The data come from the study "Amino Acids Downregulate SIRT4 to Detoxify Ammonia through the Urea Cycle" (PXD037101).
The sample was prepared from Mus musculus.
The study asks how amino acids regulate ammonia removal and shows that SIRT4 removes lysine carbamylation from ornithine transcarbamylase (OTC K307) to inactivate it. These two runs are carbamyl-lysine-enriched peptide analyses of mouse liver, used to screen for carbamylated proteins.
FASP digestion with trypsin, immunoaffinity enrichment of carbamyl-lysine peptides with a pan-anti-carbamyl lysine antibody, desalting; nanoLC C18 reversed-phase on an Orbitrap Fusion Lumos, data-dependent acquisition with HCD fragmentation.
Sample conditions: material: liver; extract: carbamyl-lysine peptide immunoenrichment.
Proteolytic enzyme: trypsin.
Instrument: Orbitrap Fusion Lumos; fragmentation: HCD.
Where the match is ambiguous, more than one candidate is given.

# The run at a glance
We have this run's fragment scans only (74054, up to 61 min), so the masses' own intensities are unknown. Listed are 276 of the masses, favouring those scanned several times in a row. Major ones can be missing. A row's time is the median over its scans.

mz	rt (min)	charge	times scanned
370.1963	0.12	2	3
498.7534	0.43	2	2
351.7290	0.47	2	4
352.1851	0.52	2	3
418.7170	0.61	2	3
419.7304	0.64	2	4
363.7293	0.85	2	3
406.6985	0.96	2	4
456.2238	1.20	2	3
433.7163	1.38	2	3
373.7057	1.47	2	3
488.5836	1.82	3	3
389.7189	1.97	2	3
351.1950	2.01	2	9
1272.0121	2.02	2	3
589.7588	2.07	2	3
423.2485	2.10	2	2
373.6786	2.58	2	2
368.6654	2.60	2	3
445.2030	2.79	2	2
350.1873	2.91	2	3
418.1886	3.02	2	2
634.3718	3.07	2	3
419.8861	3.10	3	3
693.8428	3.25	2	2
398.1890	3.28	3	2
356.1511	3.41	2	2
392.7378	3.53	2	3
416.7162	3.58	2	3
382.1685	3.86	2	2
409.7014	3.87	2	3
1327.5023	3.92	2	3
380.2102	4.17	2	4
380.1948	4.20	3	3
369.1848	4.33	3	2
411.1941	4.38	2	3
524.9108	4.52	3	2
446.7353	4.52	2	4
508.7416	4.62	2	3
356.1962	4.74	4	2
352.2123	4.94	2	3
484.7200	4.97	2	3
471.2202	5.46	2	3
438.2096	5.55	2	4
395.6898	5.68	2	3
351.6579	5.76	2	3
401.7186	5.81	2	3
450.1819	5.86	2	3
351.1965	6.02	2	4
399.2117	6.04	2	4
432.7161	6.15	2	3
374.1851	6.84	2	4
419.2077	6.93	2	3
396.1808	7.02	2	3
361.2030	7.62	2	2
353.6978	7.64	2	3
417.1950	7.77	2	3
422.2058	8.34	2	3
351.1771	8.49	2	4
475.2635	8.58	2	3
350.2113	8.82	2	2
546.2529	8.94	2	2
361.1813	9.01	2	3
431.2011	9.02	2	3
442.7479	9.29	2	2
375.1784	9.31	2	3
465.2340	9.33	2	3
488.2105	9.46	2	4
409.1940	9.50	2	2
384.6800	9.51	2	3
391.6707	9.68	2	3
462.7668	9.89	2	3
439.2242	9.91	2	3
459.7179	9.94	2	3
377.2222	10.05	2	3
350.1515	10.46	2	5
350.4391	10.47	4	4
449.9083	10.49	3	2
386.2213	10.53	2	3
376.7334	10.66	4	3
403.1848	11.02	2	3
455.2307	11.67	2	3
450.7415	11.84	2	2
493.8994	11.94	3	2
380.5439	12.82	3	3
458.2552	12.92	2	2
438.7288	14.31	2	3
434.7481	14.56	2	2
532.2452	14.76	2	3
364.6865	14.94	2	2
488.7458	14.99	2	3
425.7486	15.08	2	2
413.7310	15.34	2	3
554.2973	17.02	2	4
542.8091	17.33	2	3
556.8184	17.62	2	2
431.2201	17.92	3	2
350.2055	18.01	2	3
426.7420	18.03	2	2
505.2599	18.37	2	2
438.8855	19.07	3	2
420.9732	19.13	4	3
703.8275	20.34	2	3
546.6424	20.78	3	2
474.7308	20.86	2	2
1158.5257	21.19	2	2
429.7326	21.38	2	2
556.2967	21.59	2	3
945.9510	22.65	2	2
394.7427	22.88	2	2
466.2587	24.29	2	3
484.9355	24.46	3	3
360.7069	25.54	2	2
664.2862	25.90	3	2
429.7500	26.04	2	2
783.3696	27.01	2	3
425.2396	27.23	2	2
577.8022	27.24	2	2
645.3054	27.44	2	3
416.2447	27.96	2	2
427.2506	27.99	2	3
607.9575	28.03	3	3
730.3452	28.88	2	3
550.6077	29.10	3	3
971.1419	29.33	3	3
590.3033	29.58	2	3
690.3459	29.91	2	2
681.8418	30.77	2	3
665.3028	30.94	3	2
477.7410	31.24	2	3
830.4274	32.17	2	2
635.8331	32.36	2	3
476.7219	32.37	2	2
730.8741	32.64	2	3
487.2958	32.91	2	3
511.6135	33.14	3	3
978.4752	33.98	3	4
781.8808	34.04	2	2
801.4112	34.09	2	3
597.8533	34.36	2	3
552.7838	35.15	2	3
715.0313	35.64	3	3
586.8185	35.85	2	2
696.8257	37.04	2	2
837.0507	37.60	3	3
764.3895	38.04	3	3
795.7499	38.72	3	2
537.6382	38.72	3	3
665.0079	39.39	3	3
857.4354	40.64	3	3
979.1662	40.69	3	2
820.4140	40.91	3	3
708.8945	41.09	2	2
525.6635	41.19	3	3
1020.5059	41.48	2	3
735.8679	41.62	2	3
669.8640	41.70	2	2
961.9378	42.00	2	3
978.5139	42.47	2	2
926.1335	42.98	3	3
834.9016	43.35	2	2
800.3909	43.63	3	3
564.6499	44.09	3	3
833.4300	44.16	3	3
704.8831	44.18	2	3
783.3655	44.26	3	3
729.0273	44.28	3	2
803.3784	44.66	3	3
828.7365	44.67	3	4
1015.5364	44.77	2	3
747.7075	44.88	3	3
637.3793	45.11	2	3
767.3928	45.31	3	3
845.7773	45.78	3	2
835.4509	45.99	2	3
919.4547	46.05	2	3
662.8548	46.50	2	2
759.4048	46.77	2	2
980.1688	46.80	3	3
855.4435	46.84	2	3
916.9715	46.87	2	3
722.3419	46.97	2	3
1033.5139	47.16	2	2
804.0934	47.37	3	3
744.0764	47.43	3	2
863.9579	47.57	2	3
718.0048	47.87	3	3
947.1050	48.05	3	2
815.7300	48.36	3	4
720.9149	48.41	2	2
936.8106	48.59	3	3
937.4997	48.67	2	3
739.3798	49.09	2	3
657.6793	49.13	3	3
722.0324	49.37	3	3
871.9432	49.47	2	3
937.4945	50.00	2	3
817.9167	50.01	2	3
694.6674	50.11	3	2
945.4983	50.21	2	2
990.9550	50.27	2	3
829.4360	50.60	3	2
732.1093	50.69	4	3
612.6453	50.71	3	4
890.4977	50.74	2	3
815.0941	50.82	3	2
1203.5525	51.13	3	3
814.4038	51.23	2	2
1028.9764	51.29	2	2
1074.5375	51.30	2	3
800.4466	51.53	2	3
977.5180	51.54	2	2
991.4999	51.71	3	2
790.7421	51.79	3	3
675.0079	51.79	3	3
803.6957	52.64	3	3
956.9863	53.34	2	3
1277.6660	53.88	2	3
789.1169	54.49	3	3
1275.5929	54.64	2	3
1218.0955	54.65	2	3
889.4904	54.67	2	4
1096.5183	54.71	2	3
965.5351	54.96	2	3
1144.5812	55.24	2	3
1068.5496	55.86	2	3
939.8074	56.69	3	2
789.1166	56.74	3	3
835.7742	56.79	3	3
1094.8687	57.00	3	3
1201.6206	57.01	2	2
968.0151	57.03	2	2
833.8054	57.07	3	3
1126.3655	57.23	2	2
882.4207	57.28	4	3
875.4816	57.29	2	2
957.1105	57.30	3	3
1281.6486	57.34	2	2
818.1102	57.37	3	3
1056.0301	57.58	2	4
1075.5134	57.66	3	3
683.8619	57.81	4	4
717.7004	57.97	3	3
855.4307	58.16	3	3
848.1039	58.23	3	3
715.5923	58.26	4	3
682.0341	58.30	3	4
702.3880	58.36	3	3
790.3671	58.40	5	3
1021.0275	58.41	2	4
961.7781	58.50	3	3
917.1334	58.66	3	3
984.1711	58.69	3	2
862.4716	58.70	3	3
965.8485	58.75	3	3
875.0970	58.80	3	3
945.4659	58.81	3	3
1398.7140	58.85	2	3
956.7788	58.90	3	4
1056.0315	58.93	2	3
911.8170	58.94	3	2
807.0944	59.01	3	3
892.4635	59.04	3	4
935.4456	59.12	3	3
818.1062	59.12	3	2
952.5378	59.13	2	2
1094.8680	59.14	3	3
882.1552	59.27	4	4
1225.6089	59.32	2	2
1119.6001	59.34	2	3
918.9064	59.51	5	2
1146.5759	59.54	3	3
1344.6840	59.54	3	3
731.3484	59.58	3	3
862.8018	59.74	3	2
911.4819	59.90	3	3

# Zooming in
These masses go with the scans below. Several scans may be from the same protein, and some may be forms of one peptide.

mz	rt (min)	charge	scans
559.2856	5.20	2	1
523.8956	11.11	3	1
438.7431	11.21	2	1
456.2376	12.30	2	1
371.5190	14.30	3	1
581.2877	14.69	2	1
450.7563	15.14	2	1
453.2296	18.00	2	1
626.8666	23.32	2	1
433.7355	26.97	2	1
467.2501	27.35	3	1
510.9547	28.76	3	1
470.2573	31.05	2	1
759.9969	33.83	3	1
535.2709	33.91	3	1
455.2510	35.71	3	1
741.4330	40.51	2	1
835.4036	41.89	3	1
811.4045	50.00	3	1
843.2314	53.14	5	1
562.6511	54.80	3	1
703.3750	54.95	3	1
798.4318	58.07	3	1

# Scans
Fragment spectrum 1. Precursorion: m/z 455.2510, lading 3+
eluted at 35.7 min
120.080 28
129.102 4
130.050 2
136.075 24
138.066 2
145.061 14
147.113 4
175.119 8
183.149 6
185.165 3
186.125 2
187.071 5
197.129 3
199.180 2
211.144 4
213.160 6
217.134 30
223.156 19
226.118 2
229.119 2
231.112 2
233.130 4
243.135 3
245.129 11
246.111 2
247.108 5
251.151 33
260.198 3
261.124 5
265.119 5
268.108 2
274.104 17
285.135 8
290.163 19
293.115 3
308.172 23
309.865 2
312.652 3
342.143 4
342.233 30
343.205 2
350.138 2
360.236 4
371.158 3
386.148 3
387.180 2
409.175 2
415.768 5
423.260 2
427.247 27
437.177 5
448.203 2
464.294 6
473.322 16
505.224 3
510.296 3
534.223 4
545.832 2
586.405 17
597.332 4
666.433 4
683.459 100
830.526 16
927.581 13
Peak labels: y5 (683.459), internal PF-CO (217.134), y5^2+ (342.233), F immonium (120.080), Y immonium (136.075), b3 (274.104), y4 (586.405), y6 (830.526), y3 (473.322), b2 (145.061), y7 (927.581), internal PF (245.129), y1 (175.119), y7^2+ (464.294), internal PL-CO (183.149), internal GE (187.071), internal EY-CO (265.119), y6^2+ (415.768), internal YP (261.124), y5-NH3 (666.433), y2 (360.236), b5 (534.223), internal PL (211.144), internal YP-CO (233.130), internal EY (293.115), y2-NH3 (343.205), a3 (246.111), internal GEY (350.138)
ID: SGEYPFPLIK[+57.0215]R (fairly high)

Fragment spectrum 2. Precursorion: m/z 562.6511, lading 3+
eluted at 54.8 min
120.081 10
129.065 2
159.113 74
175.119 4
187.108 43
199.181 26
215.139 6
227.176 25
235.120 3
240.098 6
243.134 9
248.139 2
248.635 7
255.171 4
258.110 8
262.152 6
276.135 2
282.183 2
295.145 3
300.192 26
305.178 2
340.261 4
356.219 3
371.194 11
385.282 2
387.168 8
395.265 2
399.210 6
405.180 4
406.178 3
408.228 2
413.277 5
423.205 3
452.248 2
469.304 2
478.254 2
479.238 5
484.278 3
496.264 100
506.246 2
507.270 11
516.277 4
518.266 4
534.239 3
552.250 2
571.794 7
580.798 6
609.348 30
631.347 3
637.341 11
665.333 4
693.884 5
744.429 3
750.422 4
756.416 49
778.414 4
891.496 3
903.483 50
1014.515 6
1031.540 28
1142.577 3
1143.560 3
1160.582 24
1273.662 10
Peak labels: y4 (496.264), a2 (159.113), y7 (903.483), y6 (756.416), b2 (187.108), y5 (609.348), y8 (1031.540), internal LL-CO (199.181), b3 (300.192), internal LL (227.176), y9 (1160.582), y10^2+ (637.341), y8-H2O^2+ (507.270), internal LEQ (371.194), y10 (1273.662), F immonium (120.081), internal LE (243.134), internal EQ (258.110), internal EQF-H2O (387.168), y9-H2O^2+ (571.794), y4^2+ (248.635), y8-NH3 (1014.515), y2 (262.152), y3 (399.210), internal EQ-H2O (240.098), y9^2+ (580.798), internal LE-CO (215.139), b4 (413.277), y4-NH3 (479.238), y11^2+ (693.884), internal LEQF (518.266), internal EQF (405.180), y8^2+ (516.277), y12^2+ (750.422), y1 (175.119), internal LLL (340.261), internal LLE (356.219), internal LLEQ (484.278), y9-H2O (1142.577), internal QFF (423.205), internal FF (295.145), y9-NH3 (1143.560), internal PH (235.120), internal LLLE (469.304), internal QF (276.135), y7^2+ (452.248), y5^2+ (305.178), b3-H2O (282.183), internal QF-CO (248.139), y4-H2O (478.254), internal EQFF (552.250), a4 (385.282), internal FFL (408.228), b4-H2O (395.265)
ID: SVLLLEQFFLPHSR (high)

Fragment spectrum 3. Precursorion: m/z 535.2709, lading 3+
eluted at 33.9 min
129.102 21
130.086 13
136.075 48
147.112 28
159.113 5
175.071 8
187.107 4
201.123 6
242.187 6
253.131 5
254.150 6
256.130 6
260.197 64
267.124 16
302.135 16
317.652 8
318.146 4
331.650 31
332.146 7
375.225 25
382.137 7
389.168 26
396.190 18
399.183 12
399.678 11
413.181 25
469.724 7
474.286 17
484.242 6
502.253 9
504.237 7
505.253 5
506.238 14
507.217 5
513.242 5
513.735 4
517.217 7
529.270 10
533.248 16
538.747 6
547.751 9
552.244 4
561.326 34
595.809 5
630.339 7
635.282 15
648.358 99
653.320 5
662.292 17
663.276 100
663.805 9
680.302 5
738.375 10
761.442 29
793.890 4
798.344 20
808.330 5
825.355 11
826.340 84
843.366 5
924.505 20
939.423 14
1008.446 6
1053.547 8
Peak labels: b6-NH3 (663.276), y6 (648.358), b7-NH3 (826.340), y2 (260.197), Y immonium (136.075), y5 (561.326), b6-H2O^2+ (331.650), y7 (761.442), y1 (147.112), internal SSVD (389.168), y3 (375.225), b7-H2O^2+ (413.181), y1-H2O (129.102), y8 (924.505), b4-H2O (396.190), b6-H2O (662.292), b5-H2O (533.248), b5-H2O^2+ (267.124), internal SVD (302.135), b8-NH3 (939.423), y1-NH3 (130.086), b7-H2O (825.355), y13^2+ (738.375), precursor-H2O^3+ (529.270), b12-H2O^2+ (663.805), internal SS (175.071), y9 (1053.547), internal DHE (382.137), b8-H2O^2+ (469.724), internal LS (201.123), y2-H2O (242.187), b7 (843.366), y10^2+ (595.809), b9-H2O^2+ (513.242), b6 (680.302), internal SV-CO (159.113), y11^2+ (653.320), internal SV (187.107), b9-NH3^2+ (513.735)
ID: QGIDHEYLSSVDLK (high)

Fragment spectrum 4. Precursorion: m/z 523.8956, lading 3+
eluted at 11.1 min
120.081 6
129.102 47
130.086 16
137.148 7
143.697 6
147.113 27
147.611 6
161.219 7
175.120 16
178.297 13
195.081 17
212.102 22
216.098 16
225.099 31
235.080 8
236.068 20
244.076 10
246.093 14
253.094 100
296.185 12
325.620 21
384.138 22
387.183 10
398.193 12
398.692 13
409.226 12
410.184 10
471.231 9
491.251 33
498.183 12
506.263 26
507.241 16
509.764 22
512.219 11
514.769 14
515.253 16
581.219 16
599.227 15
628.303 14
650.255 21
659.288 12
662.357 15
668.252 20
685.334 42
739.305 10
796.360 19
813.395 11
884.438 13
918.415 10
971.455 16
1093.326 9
Peak labels: b2 (253.094), y1-H2O (129.102), y6 (685.334), y4 (491.251), a2 (225.099), y1 (147.113), b3 (384.138), b6-H2O (668.252), y7-NH3 (796.360), internal NT (216.098), y1-NH3 (130.086), y9 (971.455), b5-H2O (581.219), b5 (599.227), y5 (628.303), internal MN (246.093), y7-NH3^2+ (398.692), y8 (884.438), b4 (498.183), y12^2+ (659.288), y7-H2O^2+ (398.193), y7 (813.395), internal QGHS (410.184), y3-NH3 (387.183), b2-H2O (235.080)
ID: DHMNTSAQGHSQEK (high)

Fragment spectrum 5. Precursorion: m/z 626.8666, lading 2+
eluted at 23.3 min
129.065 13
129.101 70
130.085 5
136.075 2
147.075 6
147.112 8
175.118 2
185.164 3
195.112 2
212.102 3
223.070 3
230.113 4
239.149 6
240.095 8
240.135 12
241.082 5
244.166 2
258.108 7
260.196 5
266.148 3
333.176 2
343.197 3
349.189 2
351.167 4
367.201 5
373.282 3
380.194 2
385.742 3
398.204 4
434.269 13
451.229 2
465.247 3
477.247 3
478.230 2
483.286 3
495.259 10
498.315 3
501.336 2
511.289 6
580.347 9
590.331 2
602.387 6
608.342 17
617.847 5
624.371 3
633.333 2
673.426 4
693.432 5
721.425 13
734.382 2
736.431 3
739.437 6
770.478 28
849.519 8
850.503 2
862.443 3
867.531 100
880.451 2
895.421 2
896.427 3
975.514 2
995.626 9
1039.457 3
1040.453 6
Peak labels: y8 (867.531), y1-H2O (129.101), y7 (770.478), internal PPATQL (608.342), y8^2+ (434.269), internal PPATQ (495.259), y9 (995.626), y8-H2O (849.519), y1 (147.112), b2-H2O (240.095), b2 (258.108), internal PATQL (511.289), y5 (602.387), y2 (260.196), internal PPAT (367.201), y1-NH3 (130.085), b2-NH3 (241.082), internal PATQ (398.204), y6 (673.426), a2 (230.113), b8-H2O (862.443), internal PPA (266.148), y7^2+ (385.742), internal PATQLL (624.371), b4-H2O (465.247), y3 (373.282), y9^2+ (498.315), internal TQL (343.197), y4 (501.336), internal PP (195.112), b8 (880.451), b6-H2O (633.333), y8-NH3 (850.503), b7-H2O (734.382)
ID: EQKPPATQLLK (high)

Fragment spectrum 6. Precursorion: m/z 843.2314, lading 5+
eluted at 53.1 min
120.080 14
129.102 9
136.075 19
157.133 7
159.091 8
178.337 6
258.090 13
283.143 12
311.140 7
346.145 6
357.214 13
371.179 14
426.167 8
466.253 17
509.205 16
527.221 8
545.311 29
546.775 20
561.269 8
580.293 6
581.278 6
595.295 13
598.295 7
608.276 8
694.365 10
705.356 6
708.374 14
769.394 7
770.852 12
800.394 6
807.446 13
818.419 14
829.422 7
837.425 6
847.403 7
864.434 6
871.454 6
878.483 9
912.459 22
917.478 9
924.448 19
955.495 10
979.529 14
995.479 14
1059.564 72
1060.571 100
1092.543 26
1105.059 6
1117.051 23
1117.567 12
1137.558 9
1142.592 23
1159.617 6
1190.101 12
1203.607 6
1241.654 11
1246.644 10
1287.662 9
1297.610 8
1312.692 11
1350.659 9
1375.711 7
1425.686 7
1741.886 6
Peak labels: y5 (545.311), y10 (1092.543), y10^2+ (546.775), Y immonium (136.075), y8 (924.448), y9 (995.479), F immonium (120.080), b8 (818.419), y6 (708.374), b3 (357.214), y22^2+ (1190.101), y23^2+ (1246.644), y17^2+ (955.495), b9 (917.478), b13 (1350.659), y1-H2O (129.102), internal PGSYGV (561.269), y13 (1425.686), y15-H2O^2+ (829.422), y7 (837.425), y20^2+ (1105.059), b8-H2O (800.394), b12 (1203.607)
ID: EKVPGSYGVSQAFPC[+57.0215]ILGLDLAPHHIYGLPASEYPGLMK (fairly high)

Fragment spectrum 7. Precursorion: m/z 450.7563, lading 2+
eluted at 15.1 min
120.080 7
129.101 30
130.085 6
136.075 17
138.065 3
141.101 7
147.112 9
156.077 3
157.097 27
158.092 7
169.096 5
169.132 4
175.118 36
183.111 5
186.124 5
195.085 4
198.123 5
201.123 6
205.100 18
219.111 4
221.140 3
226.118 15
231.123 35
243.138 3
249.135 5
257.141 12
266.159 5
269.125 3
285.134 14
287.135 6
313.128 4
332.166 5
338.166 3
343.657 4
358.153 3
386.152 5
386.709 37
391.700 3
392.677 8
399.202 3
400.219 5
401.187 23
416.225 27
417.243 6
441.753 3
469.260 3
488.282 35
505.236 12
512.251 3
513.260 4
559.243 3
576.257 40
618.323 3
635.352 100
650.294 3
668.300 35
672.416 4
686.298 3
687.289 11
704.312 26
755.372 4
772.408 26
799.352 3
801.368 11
Peak labels: y5 (635.352), y6^2+ (386.709), y1 (175.118), y4 (488.282), y6 (772.408), F immonium (120.080), y1-NH3 (158.092), y2-NH3 (287.135), y3 (417.243), y3-NH3 (400.219), b2 (266.159), b2-NH3 (249.135), y6-NH3 (755.372), y5-NH3 (618.323), precursor-H2O^2+ (441.753)
ID: KHFALER (high)
Probable second peptide in the scan: VPQC[+57.0215]PSGR (2+, m/z 450.72): y4 (416.225), y5 (576.257), y6 (704.312), y7 (801.368)

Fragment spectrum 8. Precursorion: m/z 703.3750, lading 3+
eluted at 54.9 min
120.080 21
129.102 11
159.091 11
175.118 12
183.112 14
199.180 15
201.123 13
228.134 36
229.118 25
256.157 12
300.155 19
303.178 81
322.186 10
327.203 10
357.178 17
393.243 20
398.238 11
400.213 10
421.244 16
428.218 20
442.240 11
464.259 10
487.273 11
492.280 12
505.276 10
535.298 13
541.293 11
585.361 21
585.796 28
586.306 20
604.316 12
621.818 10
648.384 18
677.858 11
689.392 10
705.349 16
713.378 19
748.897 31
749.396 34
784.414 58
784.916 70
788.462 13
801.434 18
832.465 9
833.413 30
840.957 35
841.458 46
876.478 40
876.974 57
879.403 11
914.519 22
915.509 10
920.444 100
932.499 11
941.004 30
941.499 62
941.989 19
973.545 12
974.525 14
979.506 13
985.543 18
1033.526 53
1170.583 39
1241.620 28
Peak labels: y9 (920.444), y2 (303.178), y16^2+ 13C (784.916), y19^2+ 13C (941.499), y16^2+ (784.414), y18^2+ 13C (876.974), y10 (1033.526), y17^2+ 13C (841.458), y18^2+ (876.478), y11 (1170.583), b3 (228.134), y17^2+ (840.957), y15^2+ 13C (749.396), y15^2+ (748.897), y8 (833.413), y19^2+ (941.004), y12 (1241.620), y11^2+ (585.796), internal VE (229.118), b5 (428.218), internal AVE (300.155), y14^2+ (713.378), b4 (357.178), y6 (705.349), internal IS-H2O (183.112), internal IS (201.123), y1 (175.118), y5 (604.316), y13^2+ (677.858), y19-NH3^2+ (932.499), b6 (541.293), internal ALAA (327.203), internal LAH (322.186)
ID: GAVEALAAALAHISGATSVDQR (high)

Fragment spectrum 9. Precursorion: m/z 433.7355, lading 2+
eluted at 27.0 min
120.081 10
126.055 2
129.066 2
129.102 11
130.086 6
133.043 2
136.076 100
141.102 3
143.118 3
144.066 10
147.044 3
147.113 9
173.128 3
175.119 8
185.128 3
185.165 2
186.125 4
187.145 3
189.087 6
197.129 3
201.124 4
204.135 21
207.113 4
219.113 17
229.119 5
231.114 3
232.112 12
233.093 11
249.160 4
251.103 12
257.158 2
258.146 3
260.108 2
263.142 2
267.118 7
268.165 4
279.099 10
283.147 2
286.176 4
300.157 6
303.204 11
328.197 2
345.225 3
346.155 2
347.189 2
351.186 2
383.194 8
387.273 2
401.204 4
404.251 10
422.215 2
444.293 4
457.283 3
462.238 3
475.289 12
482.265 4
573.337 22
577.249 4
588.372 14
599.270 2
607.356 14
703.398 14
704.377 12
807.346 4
Peak labels: Y immonium (136.076), y2 (204.135), y7 (703.398), y6 (588.372), a2 (251.103), y5 (475.289), y3 (303.204), y1-H2O (129.102), y4 (404.251), b2 (279.099), y1 (147.113), y1-NH3 (130.086), internal DLA (300.157), internal DL (229.119), y3-NH3 (286.176), internal TV (201.124), internal DLAT (401.204), y2-H2O (186.125), internal TV-CO (173.128), internal TVG (258.146), internal LA (185.128)
ID: YDLATVGK (high)

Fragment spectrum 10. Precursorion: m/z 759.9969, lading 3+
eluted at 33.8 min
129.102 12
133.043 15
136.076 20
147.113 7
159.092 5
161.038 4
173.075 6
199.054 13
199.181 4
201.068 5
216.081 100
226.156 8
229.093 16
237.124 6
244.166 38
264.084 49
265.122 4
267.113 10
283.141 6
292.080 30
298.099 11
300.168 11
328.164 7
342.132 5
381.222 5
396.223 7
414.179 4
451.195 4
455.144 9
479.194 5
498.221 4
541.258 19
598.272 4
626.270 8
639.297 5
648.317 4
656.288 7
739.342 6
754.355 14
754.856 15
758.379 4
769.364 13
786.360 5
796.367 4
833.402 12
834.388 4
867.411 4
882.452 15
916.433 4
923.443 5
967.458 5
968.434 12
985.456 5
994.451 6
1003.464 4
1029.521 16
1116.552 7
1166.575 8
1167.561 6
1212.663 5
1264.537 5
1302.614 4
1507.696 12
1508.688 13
Peak labels: a2 (264.084), y2 (244.166), b2 (292.080), Y immonium (136.076), y4 (541.258), y8 (1029.521), y7 (882.452), a1 (133.043), y12^2+ 13C (754.856), y12^2+ (754.355), y12 13C (1508.688), y6 (769.364), y12 (1507.696), y1-H2O (129.102), internal C[+57.0215]H (298.099), b3 (455.144), y9 (1166.575), y2-H2O (226.156), y5 (656.288), y1 (147.113), internal PDEHFI (739.342), internal PDE (342.132), y10-H2O^2+ (639.297), y3 (381.222), y16-NH3^2+ (985.456), y13-NH3^2+ (796.367), y10^2+ (648.317), internal EHF (414.179)
ID: C[+57.0215]MYTNTPDEHFILDC[+57.0215]HPK (high)

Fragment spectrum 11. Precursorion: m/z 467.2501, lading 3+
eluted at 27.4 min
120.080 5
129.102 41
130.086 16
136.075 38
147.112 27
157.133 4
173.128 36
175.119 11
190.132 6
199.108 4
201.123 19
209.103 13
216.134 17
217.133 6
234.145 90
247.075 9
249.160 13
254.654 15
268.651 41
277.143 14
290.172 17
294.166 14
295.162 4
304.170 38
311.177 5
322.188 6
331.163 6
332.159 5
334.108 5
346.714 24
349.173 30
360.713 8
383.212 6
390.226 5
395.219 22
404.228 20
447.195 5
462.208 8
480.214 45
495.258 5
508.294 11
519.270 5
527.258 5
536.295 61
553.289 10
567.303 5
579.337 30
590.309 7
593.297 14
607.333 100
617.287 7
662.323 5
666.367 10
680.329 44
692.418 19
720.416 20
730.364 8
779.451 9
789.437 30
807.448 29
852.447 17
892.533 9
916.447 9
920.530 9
Peak labels: b5 (607.333), y2 (234.145), b4 (536.295), y4 (480.214), y6 (680.329), b4^2+ (268.651), y1-H2O (129.102), b5^2+ (304.170), internal IS-CO (173.128), a5 (579.337), b7-H2O (789.437), y3 (349.173), b7 (807.448), y1 (147.112), b7-H2O^2+ (395.219), b7^2+ (404.228), b6 (720.416), a6 (692.418), internal IS (201.123), y2-H2O (216.134), y1-NH3 (130.086), y5 (593.297), b2 (294.166), b2-NH3 (277.143), a8 (892.533), a7 (779.451), b8 (920.530), internal MD (247.075), b6^2+ (360.713), b5-NH3 (590.309), y3-H2O (331.163), internal MDS (334.108), y6-H2O (662.323), internal SIMD (447.195), b4-NH3 (519.270), b3-NH3 (390.226), b5-H2O^2+ (295.162)
ID: HRLEAISIMDSK (high)

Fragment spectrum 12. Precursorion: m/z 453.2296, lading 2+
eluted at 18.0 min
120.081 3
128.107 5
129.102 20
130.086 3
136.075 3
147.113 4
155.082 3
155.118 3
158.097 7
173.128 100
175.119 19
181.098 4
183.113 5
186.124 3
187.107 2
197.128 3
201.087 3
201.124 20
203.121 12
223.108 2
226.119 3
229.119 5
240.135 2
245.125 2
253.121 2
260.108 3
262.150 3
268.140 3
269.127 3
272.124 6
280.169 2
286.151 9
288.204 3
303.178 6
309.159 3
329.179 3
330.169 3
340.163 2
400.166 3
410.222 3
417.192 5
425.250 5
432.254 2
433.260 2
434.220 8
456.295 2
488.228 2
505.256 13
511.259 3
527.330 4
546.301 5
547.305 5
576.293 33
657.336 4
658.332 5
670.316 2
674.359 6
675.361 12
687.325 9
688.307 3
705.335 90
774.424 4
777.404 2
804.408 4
Peak labels: a2 (173.128), y6 (705.335), y5 (576.293), b2 (201.124), y1 (175.119), y4 (505.256), y6-H2O (687.325), y2-NH3 (286.151), y3 (434.220), internal EAA (272.124), y2 (303.178), y3-NH3 (417.192), b2-H2O (183.113), internal VE (229.119), y7 (804.408), internal MQ (260.108), y6-NH3 (688.307), b3 (330.169), internal EA (201.087), y4-NH3 (488.228)
ID: TVEAAMQR (high)

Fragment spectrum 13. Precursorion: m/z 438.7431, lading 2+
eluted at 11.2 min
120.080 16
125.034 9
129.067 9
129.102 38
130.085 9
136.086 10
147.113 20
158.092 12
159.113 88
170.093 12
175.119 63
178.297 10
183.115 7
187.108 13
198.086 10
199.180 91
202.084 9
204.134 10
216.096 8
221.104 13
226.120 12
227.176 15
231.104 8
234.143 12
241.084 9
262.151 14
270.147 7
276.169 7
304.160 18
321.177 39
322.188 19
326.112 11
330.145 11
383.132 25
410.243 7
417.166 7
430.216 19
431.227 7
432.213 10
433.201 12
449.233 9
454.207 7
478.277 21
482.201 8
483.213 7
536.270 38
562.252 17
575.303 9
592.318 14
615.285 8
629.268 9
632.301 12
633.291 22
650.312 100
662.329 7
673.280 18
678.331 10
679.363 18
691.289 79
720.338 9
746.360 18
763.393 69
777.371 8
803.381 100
Peak labels: y6 (650.312), a2 (199.180), y7 (763.393), y3 (321.177), y5 (536.270), y1-H2O (129.102), y6-NH3 (633.291), y1 (147.113), y7-NH3 (746.360), b2 (227.176), y6-H2O (632.301), y2 (234.143), y4-NH3 (432.213), y4 (449.233), y1-NH3 (130.085), b4-H2O (410.243), y4-H2O (431.227)
ID: ILNSQSSK (high)

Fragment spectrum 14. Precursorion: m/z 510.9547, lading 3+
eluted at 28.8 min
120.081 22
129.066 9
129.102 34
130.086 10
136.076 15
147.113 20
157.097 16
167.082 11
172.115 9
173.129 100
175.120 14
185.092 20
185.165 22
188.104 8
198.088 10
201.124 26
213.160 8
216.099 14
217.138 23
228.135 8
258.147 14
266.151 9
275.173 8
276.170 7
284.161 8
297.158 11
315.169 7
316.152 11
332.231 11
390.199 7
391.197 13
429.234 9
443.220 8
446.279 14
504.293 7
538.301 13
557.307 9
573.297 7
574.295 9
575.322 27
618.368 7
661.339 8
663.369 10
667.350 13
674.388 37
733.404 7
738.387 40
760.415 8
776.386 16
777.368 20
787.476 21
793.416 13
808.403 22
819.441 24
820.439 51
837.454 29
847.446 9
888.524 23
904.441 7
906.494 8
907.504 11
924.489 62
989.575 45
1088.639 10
Peak labels: y8 (989.575), y1-H2O (129.102), y7 (888.524), b2-H2O^2+ (120.081), y1 (147.113), y1-NH3 (130.086)
ID: QKIDGTERETILK (fairly high)

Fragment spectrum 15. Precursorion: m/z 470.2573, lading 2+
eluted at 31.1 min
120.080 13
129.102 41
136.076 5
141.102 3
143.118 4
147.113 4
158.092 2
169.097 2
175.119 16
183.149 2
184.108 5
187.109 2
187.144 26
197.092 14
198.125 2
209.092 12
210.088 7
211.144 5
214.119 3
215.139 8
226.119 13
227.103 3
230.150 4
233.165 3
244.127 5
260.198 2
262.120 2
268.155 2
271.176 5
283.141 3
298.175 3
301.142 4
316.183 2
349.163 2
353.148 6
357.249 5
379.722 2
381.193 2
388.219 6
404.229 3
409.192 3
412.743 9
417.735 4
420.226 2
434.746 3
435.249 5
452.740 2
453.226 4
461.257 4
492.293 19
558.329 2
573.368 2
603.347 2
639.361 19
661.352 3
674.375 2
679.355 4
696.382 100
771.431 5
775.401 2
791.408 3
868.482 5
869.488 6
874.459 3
Peak labels: y6 (696.382), y5 (639.361), y4 (492.293), y1 (175.119), F immonium (120.080), b2-H2O (226.119), y7^2+ (412.743), b2 (244.127), y2-NH3 (271.176), y6-NH3 (679.355), b2-NH3 (227.103), b3-H2O (283.141), y7-NH3^2+ (404.229), internal GFG (262.120), y1-NH3 (158.092)
ID: DKGFGFIR (fairly high)

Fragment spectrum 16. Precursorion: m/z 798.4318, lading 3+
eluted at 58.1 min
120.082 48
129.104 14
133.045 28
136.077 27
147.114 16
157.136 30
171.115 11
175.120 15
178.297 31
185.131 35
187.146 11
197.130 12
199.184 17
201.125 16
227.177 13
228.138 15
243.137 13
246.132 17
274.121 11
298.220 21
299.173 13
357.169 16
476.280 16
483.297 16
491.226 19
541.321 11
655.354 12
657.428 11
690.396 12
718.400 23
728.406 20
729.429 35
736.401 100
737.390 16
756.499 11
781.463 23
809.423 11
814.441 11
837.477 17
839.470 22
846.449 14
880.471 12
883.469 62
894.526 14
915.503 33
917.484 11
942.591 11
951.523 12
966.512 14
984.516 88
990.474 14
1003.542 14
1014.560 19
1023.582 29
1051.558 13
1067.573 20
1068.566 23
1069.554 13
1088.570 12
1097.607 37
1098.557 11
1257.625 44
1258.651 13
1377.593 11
Peak labels: y6 (736.401), y8 (984.516), y7 (883.469), F immonium (120.082), y10 (1257.625), y9 (1097.607), b2 (185.131), a2 (157.136), b12 (1023.582), C(cam) immonium (133.045), Y immonium (136.077), b10 (781.463), b3 (298.220), internal IL-CO (199.184), b6 (483.297), y1 (147.114), internal GGL (228.138), y8-H2O (966.512), y1-H2O (129.104), internal IL (227.177), internal IE (243.137), internal LAGG (299.173), internal GL (171.115)
ID: AILAGGLAGGIEIC[+57.0215]ITFPTEYVK (high)

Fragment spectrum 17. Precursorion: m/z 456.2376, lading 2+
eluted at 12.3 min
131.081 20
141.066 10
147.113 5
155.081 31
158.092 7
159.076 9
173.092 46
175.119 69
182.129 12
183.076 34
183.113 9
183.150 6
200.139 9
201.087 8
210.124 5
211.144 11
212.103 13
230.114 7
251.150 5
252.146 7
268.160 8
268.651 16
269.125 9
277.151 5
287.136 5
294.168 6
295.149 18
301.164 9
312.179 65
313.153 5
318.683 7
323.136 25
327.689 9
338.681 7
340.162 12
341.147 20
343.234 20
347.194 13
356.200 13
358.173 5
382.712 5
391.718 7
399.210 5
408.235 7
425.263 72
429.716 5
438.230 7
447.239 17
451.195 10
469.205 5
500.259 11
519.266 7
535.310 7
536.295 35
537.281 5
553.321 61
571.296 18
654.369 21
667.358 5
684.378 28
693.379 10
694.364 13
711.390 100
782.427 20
Peak labels: y6 (711.390), y3 (425.263), y1 (175.119), y2 (312.179), y4 (553.321), a2 (173.092), y4-NH3 (536.295), b2-H2O (183.076), y5 (654.369), internal GT-CO (131.081), y7 (782.427), b4-H2O (341.147), y2-NH3 (295.149), precursor-H2O^2+ (447.239), y4-NH3^2+ (268.651), y6-NH3 (694.364), y6-H2O^2+ (347.194), y6^2+ (356.200), internal GT-H2O (141.066), y6-H2O (693.379), y5^2+ (327.689), internal GT (159.076), internal GTQ-H2O (269.125), b2 (201.087), y7^2+ (391.718), a3 (230.114), y1-NH3 (158.092), y3-NH3 (408.235), y5-H2O^2+ (318.683), y4-H2O (535.310), y2-H2O (294.168), internal GTQ (287.136), internal AGTQ (358.173), internal LH (251.150), b5-H2O (469.205), y7-H2O^2+ (382.712)
ID: EAGTQLHR (high)
Probable second peptide in the scan: QVLATHSR (2+, m/z 456.26): y3 (399.210), y4 (500.259), y5 (571.296), y6 (684.378)

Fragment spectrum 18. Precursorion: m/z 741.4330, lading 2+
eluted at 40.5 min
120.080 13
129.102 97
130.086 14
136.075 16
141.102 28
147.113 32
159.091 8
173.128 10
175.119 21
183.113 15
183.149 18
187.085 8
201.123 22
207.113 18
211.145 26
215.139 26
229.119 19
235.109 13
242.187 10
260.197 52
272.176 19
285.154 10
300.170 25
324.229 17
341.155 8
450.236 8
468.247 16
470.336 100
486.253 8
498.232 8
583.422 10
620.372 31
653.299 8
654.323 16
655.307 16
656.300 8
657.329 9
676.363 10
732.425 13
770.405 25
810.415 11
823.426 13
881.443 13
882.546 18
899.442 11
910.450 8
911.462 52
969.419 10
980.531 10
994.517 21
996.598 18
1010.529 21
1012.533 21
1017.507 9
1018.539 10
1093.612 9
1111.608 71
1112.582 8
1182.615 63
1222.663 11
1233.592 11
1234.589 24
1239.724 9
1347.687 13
Peak labels: y4 (470.336), y1-H2O (129.102), y2 (260.197), y1 (147.113), y11^2+ (620.372), a2 (215.139), b9 (1012.533), b9-H2O (994.517), y9 (996.598), internal LLP (324.229), b4-H2O (468.247), y1-NH3 (130.086), precursor-H2O^2+ (732.425), b8-H2O (881.443), b11 (1222.663), b8 (899.442), y5 (583.422), y2-H2O (242.187), y10-H2O (1093.612), y11 (1239.724), b6 (657.329), b4 (486.253)
ID: ELKDNGELLPILK (high)
Probable second peptide in the scan: LDETGNLMISEGHFASETIR (3+, m/z 740.69): y1 (175.119), b2 (229.119), y6 (676.363), y7 (823.426), y9 (1017.507), y11 (1233.592)

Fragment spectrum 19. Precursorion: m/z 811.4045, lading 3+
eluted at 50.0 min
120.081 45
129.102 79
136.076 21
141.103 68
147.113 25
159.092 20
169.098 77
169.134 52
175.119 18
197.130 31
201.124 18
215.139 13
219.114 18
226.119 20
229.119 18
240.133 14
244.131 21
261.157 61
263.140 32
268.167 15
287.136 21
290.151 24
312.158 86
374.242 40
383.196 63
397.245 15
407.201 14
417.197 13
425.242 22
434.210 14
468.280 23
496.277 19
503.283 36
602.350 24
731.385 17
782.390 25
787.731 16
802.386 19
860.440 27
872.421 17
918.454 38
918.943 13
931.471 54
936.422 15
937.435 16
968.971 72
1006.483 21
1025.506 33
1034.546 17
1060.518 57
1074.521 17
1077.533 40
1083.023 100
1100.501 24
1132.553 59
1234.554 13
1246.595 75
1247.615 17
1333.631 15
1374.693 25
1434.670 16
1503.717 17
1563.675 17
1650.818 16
Peak labels: y18^2+ (1083.023), internal PVD (312.158), y1-H2O (129.102), b2 (169.098), y10 (1246.595), y16^2+ (968.971), a2 (141.103), b4 (383.196), y2 (261.157), y19^2+ (1132.553), y9 (1060.518), y8 (931.471), internal PV-CO (169.134), F immonium (120.081), y3 (374.242), b19-H2O^2+ (1077.533), y15^2+ (918.454), y4 (503.283), y17^2+ (1025.506), internal PV (197.130), y7 (860.440), b8 (782.390), y11 (1374.693), y1 (147.113), y5 (602.350), a5 (468.280), internal PVDI (425.242), internal TGQ (287.136), y2-NH3 (244.131), W immonium (159.092), b5 (496.277), internal DI (229.119), internal DI-CO (201.124), y12 (1503.717), y18-NH3^2+ (1074.521), y6 (731.385), y20^3+ (787.731), y13 (1650.818), b3 (268.167), internal IT (215.139)
ID: APVDITGQFEKWEAEEVELNK (high)

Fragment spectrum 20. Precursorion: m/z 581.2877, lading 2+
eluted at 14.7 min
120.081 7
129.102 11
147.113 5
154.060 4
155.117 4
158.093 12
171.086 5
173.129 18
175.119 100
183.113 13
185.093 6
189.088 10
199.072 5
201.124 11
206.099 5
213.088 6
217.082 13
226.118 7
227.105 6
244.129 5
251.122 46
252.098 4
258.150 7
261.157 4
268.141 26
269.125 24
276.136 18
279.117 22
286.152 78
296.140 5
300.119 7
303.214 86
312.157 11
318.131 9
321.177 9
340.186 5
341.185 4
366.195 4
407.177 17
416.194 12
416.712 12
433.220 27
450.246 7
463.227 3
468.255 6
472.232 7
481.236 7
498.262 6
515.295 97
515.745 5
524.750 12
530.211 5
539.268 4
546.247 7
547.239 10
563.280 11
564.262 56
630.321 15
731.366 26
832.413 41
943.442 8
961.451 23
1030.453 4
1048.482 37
Peak labels: y1 (175.119), y4 (515.295), y2 (303.214), y7 (832.413), y6 (731.366), y8 (961.451), a2 (173.129), y5 (630.321), b2-H2O (183.113), internal SE (217.082), y7^2+ (416.712), y9^2+ (524.750), y1-NH3 (158.093), b2 (201.124), b3-H2O (312.157), internal SE-CO (189.088), internal SET (318.131), y8-H2O (943.442), internal SET-H2O (300.119), y8-H2O^2+ (472.232), y8^2+ (481.236), internal DP (213.088), internal DP-CO (185.093), y9-H2O^2+ (515.745), internal SE-H2O (199.072), internal DK (244.129), internal PDK (341.185)
ID: LSETTDPDKR (fairly high)

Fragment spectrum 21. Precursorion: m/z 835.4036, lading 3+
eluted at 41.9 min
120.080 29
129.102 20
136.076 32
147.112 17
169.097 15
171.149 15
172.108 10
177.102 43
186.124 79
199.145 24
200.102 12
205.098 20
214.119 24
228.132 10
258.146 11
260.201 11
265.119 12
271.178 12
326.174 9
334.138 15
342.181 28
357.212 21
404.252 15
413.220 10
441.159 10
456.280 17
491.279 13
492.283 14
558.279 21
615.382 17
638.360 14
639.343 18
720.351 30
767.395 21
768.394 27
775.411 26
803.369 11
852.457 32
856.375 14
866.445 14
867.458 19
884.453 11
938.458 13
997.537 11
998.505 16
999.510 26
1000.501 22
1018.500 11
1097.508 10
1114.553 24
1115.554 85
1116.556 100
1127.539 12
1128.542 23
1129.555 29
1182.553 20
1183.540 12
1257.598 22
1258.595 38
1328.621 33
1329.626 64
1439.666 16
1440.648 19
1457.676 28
Peak labels: none made
ID: not identified

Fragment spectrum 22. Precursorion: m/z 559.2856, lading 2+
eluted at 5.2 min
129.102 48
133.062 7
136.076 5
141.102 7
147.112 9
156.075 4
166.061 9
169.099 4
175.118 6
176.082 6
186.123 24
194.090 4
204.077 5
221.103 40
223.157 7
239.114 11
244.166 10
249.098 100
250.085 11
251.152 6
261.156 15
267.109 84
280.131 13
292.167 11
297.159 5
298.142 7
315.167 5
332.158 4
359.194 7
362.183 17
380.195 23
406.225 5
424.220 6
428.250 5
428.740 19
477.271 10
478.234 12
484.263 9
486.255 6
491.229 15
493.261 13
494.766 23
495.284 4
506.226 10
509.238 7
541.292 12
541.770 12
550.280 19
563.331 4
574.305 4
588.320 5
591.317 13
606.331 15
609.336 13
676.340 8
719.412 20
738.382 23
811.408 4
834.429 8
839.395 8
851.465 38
Peak labels: b2-H2O (249.098), b2 (267.109), y6 (851.465), y5 (738.382), y7^2+ (494.766), b3 (380.195), precursor-H2O^2+ (550.280), b3-H2O (362.183), b4-H2O (491.229), y2 (261.156), internal EK[+57.0215]YK (606.331), internal IEK[+57.0215]Y (591.317), b7^2+ (493.261), y4 (609.336), internal EK[+57.0215]Y (478.234), internal YK (292.167), a2 (239.114), y6-NH3 (834.429), b5-H2O (676.340), internal HI-CO (223.157), y1 (133.062), b4 (509.238), y3 (424.220), internal HI (251.152), y7-NH3^2+ (486.255), Y immonium (136.076), internal EK[+57.0215] (315.167), internal IEK[+57.0215] (428.250), internal EK[+57.0215]-H2O (297.159)
ID: EHIEK[+57.0215]YKN (fairly high)

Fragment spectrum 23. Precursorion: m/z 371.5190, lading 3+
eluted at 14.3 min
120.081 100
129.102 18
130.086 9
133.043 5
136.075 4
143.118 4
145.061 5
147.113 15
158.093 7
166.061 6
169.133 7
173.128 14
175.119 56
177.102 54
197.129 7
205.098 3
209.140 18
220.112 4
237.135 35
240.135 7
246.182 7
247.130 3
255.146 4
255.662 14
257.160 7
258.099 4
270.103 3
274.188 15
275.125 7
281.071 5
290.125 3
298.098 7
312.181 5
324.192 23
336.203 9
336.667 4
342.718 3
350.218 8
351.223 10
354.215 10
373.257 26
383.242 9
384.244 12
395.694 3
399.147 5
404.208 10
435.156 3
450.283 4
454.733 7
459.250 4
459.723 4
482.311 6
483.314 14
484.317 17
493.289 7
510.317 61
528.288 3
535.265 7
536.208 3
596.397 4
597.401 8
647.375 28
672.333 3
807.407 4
Peak labels: F immonium (120.081), y4 (510.317), y1 (175.119), a2 (177.102), internal HV (237.135), y5 (647.375), y3 (373.257), y5^2+ (324.192), internal HV-CO (209.140), y2 (274.188), y4^2+ (255.662), y6^2+ (404.208), internal HVV (336.203), internal C[+57.0215]H (298.098), y4-NH3 (493.289), internal HH (275.125), y1-NH3 (158.093), y2-NH3 (257.160), y7^2+ (454.733), C(cam) immonium (133.043), internal TC[+57.0215]H (399.147), y6 (807.407), internal C[+57.0215]HH (435.156), internal TC[+57.0215]HH (536.208), internal HH-CO (247.130), b2 (205.098), internal C[+57.0215]H-CO (270.103), y6-NH3^2+ (395.694)
ID: GFTC[+57.0215]HHVVR (high)

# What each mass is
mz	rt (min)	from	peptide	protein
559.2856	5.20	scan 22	EHIEK[+57.0215]YKN	Acadm
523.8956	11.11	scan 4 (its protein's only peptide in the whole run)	DHMNTSAQGHSQEK	Borcs8 (rests on one peptide)
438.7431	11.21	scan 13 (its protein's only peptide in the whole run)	ILNSQSSK	Cog2 (rests on one peptide)
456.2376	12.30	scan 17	EAGTQLHR	Pipox
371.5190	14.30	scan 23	GFTC[+57.0215]HHVVR	Insr
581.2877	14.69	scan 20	LSETTDPDKR	Cars1
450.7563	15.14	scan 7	KHFALER	Insr
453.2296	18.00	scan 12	TVEAAMQR	Fbxo22
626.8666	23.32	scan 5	EQKPPATQLLK	Cars1
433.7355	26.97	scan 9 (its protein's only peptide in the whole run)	YDLATVGK	Gpaa1 (rests on one peptide)
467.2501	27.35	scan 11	HRLEAISIMDSK	Vars1
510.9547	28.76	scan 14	QKIDGTERETILK	Lrp1 (or a close relative)
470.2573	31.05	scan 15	DKGFGFIR	-
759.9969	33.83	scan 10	C[+57.0215]MYTNTPDEHFILDC[+57.0215]HPK	Pipox
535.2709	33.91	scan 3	QGIDHEYLSSVDLK	Pipox
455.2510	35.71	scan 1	SGEYPFPLIK[+57.0215]R	Acadm
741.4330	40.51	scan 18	ELKDNGELLPILK	Glrx3
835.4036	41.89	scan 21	unknown	-
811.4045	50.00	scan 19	APVDITGQFEKWEAEEVELNK	Cars1
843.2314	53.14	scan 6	EKVPGSYGVSQAFPC[+57.0215]ILGLDLAPHHIYGLPASEYPGLMK	Pipox
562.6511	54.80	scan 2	SVLLLEQFFLPHSR	Pipox
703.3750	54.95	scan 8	GAVEALAAALAHISGATSVDQR	Ddx21
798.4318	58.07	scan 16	AILAGGLAGGIEIC[+57.0215]ITFPTEYVK	Slc25a1

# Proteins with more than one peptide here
- Scans 1 and 22: 2 peptides of Medium-chain specific acyl-CoA dehydrogenase, mitochondrial (Acadm, P45952). These scans cover residues 70-80 and 414-421 of its 421 residues.
- Scans 2, 3, 6, 10 and 17: 5 peptides of Peroxisomal sarcosine oxidase (Pipox, Q9D826). These scans cover residues 32-45, 81-88, 113-126, 231-269 and 319-336 of its 390 residues.
- Scans 5, 19 and 20: 3 peptides of Cysteine--tRNA ligase, cytoplasmic (Cars1, Q9ER72). These scans cover residues 200-210, 223-232 and 555-575 of its 831 residues.
- Scans 7 and 23: 2 peptides of Insulin receptor (Insr, P15208). These scans cover residues 893-899 and 1070-1078 of its 1372 residues.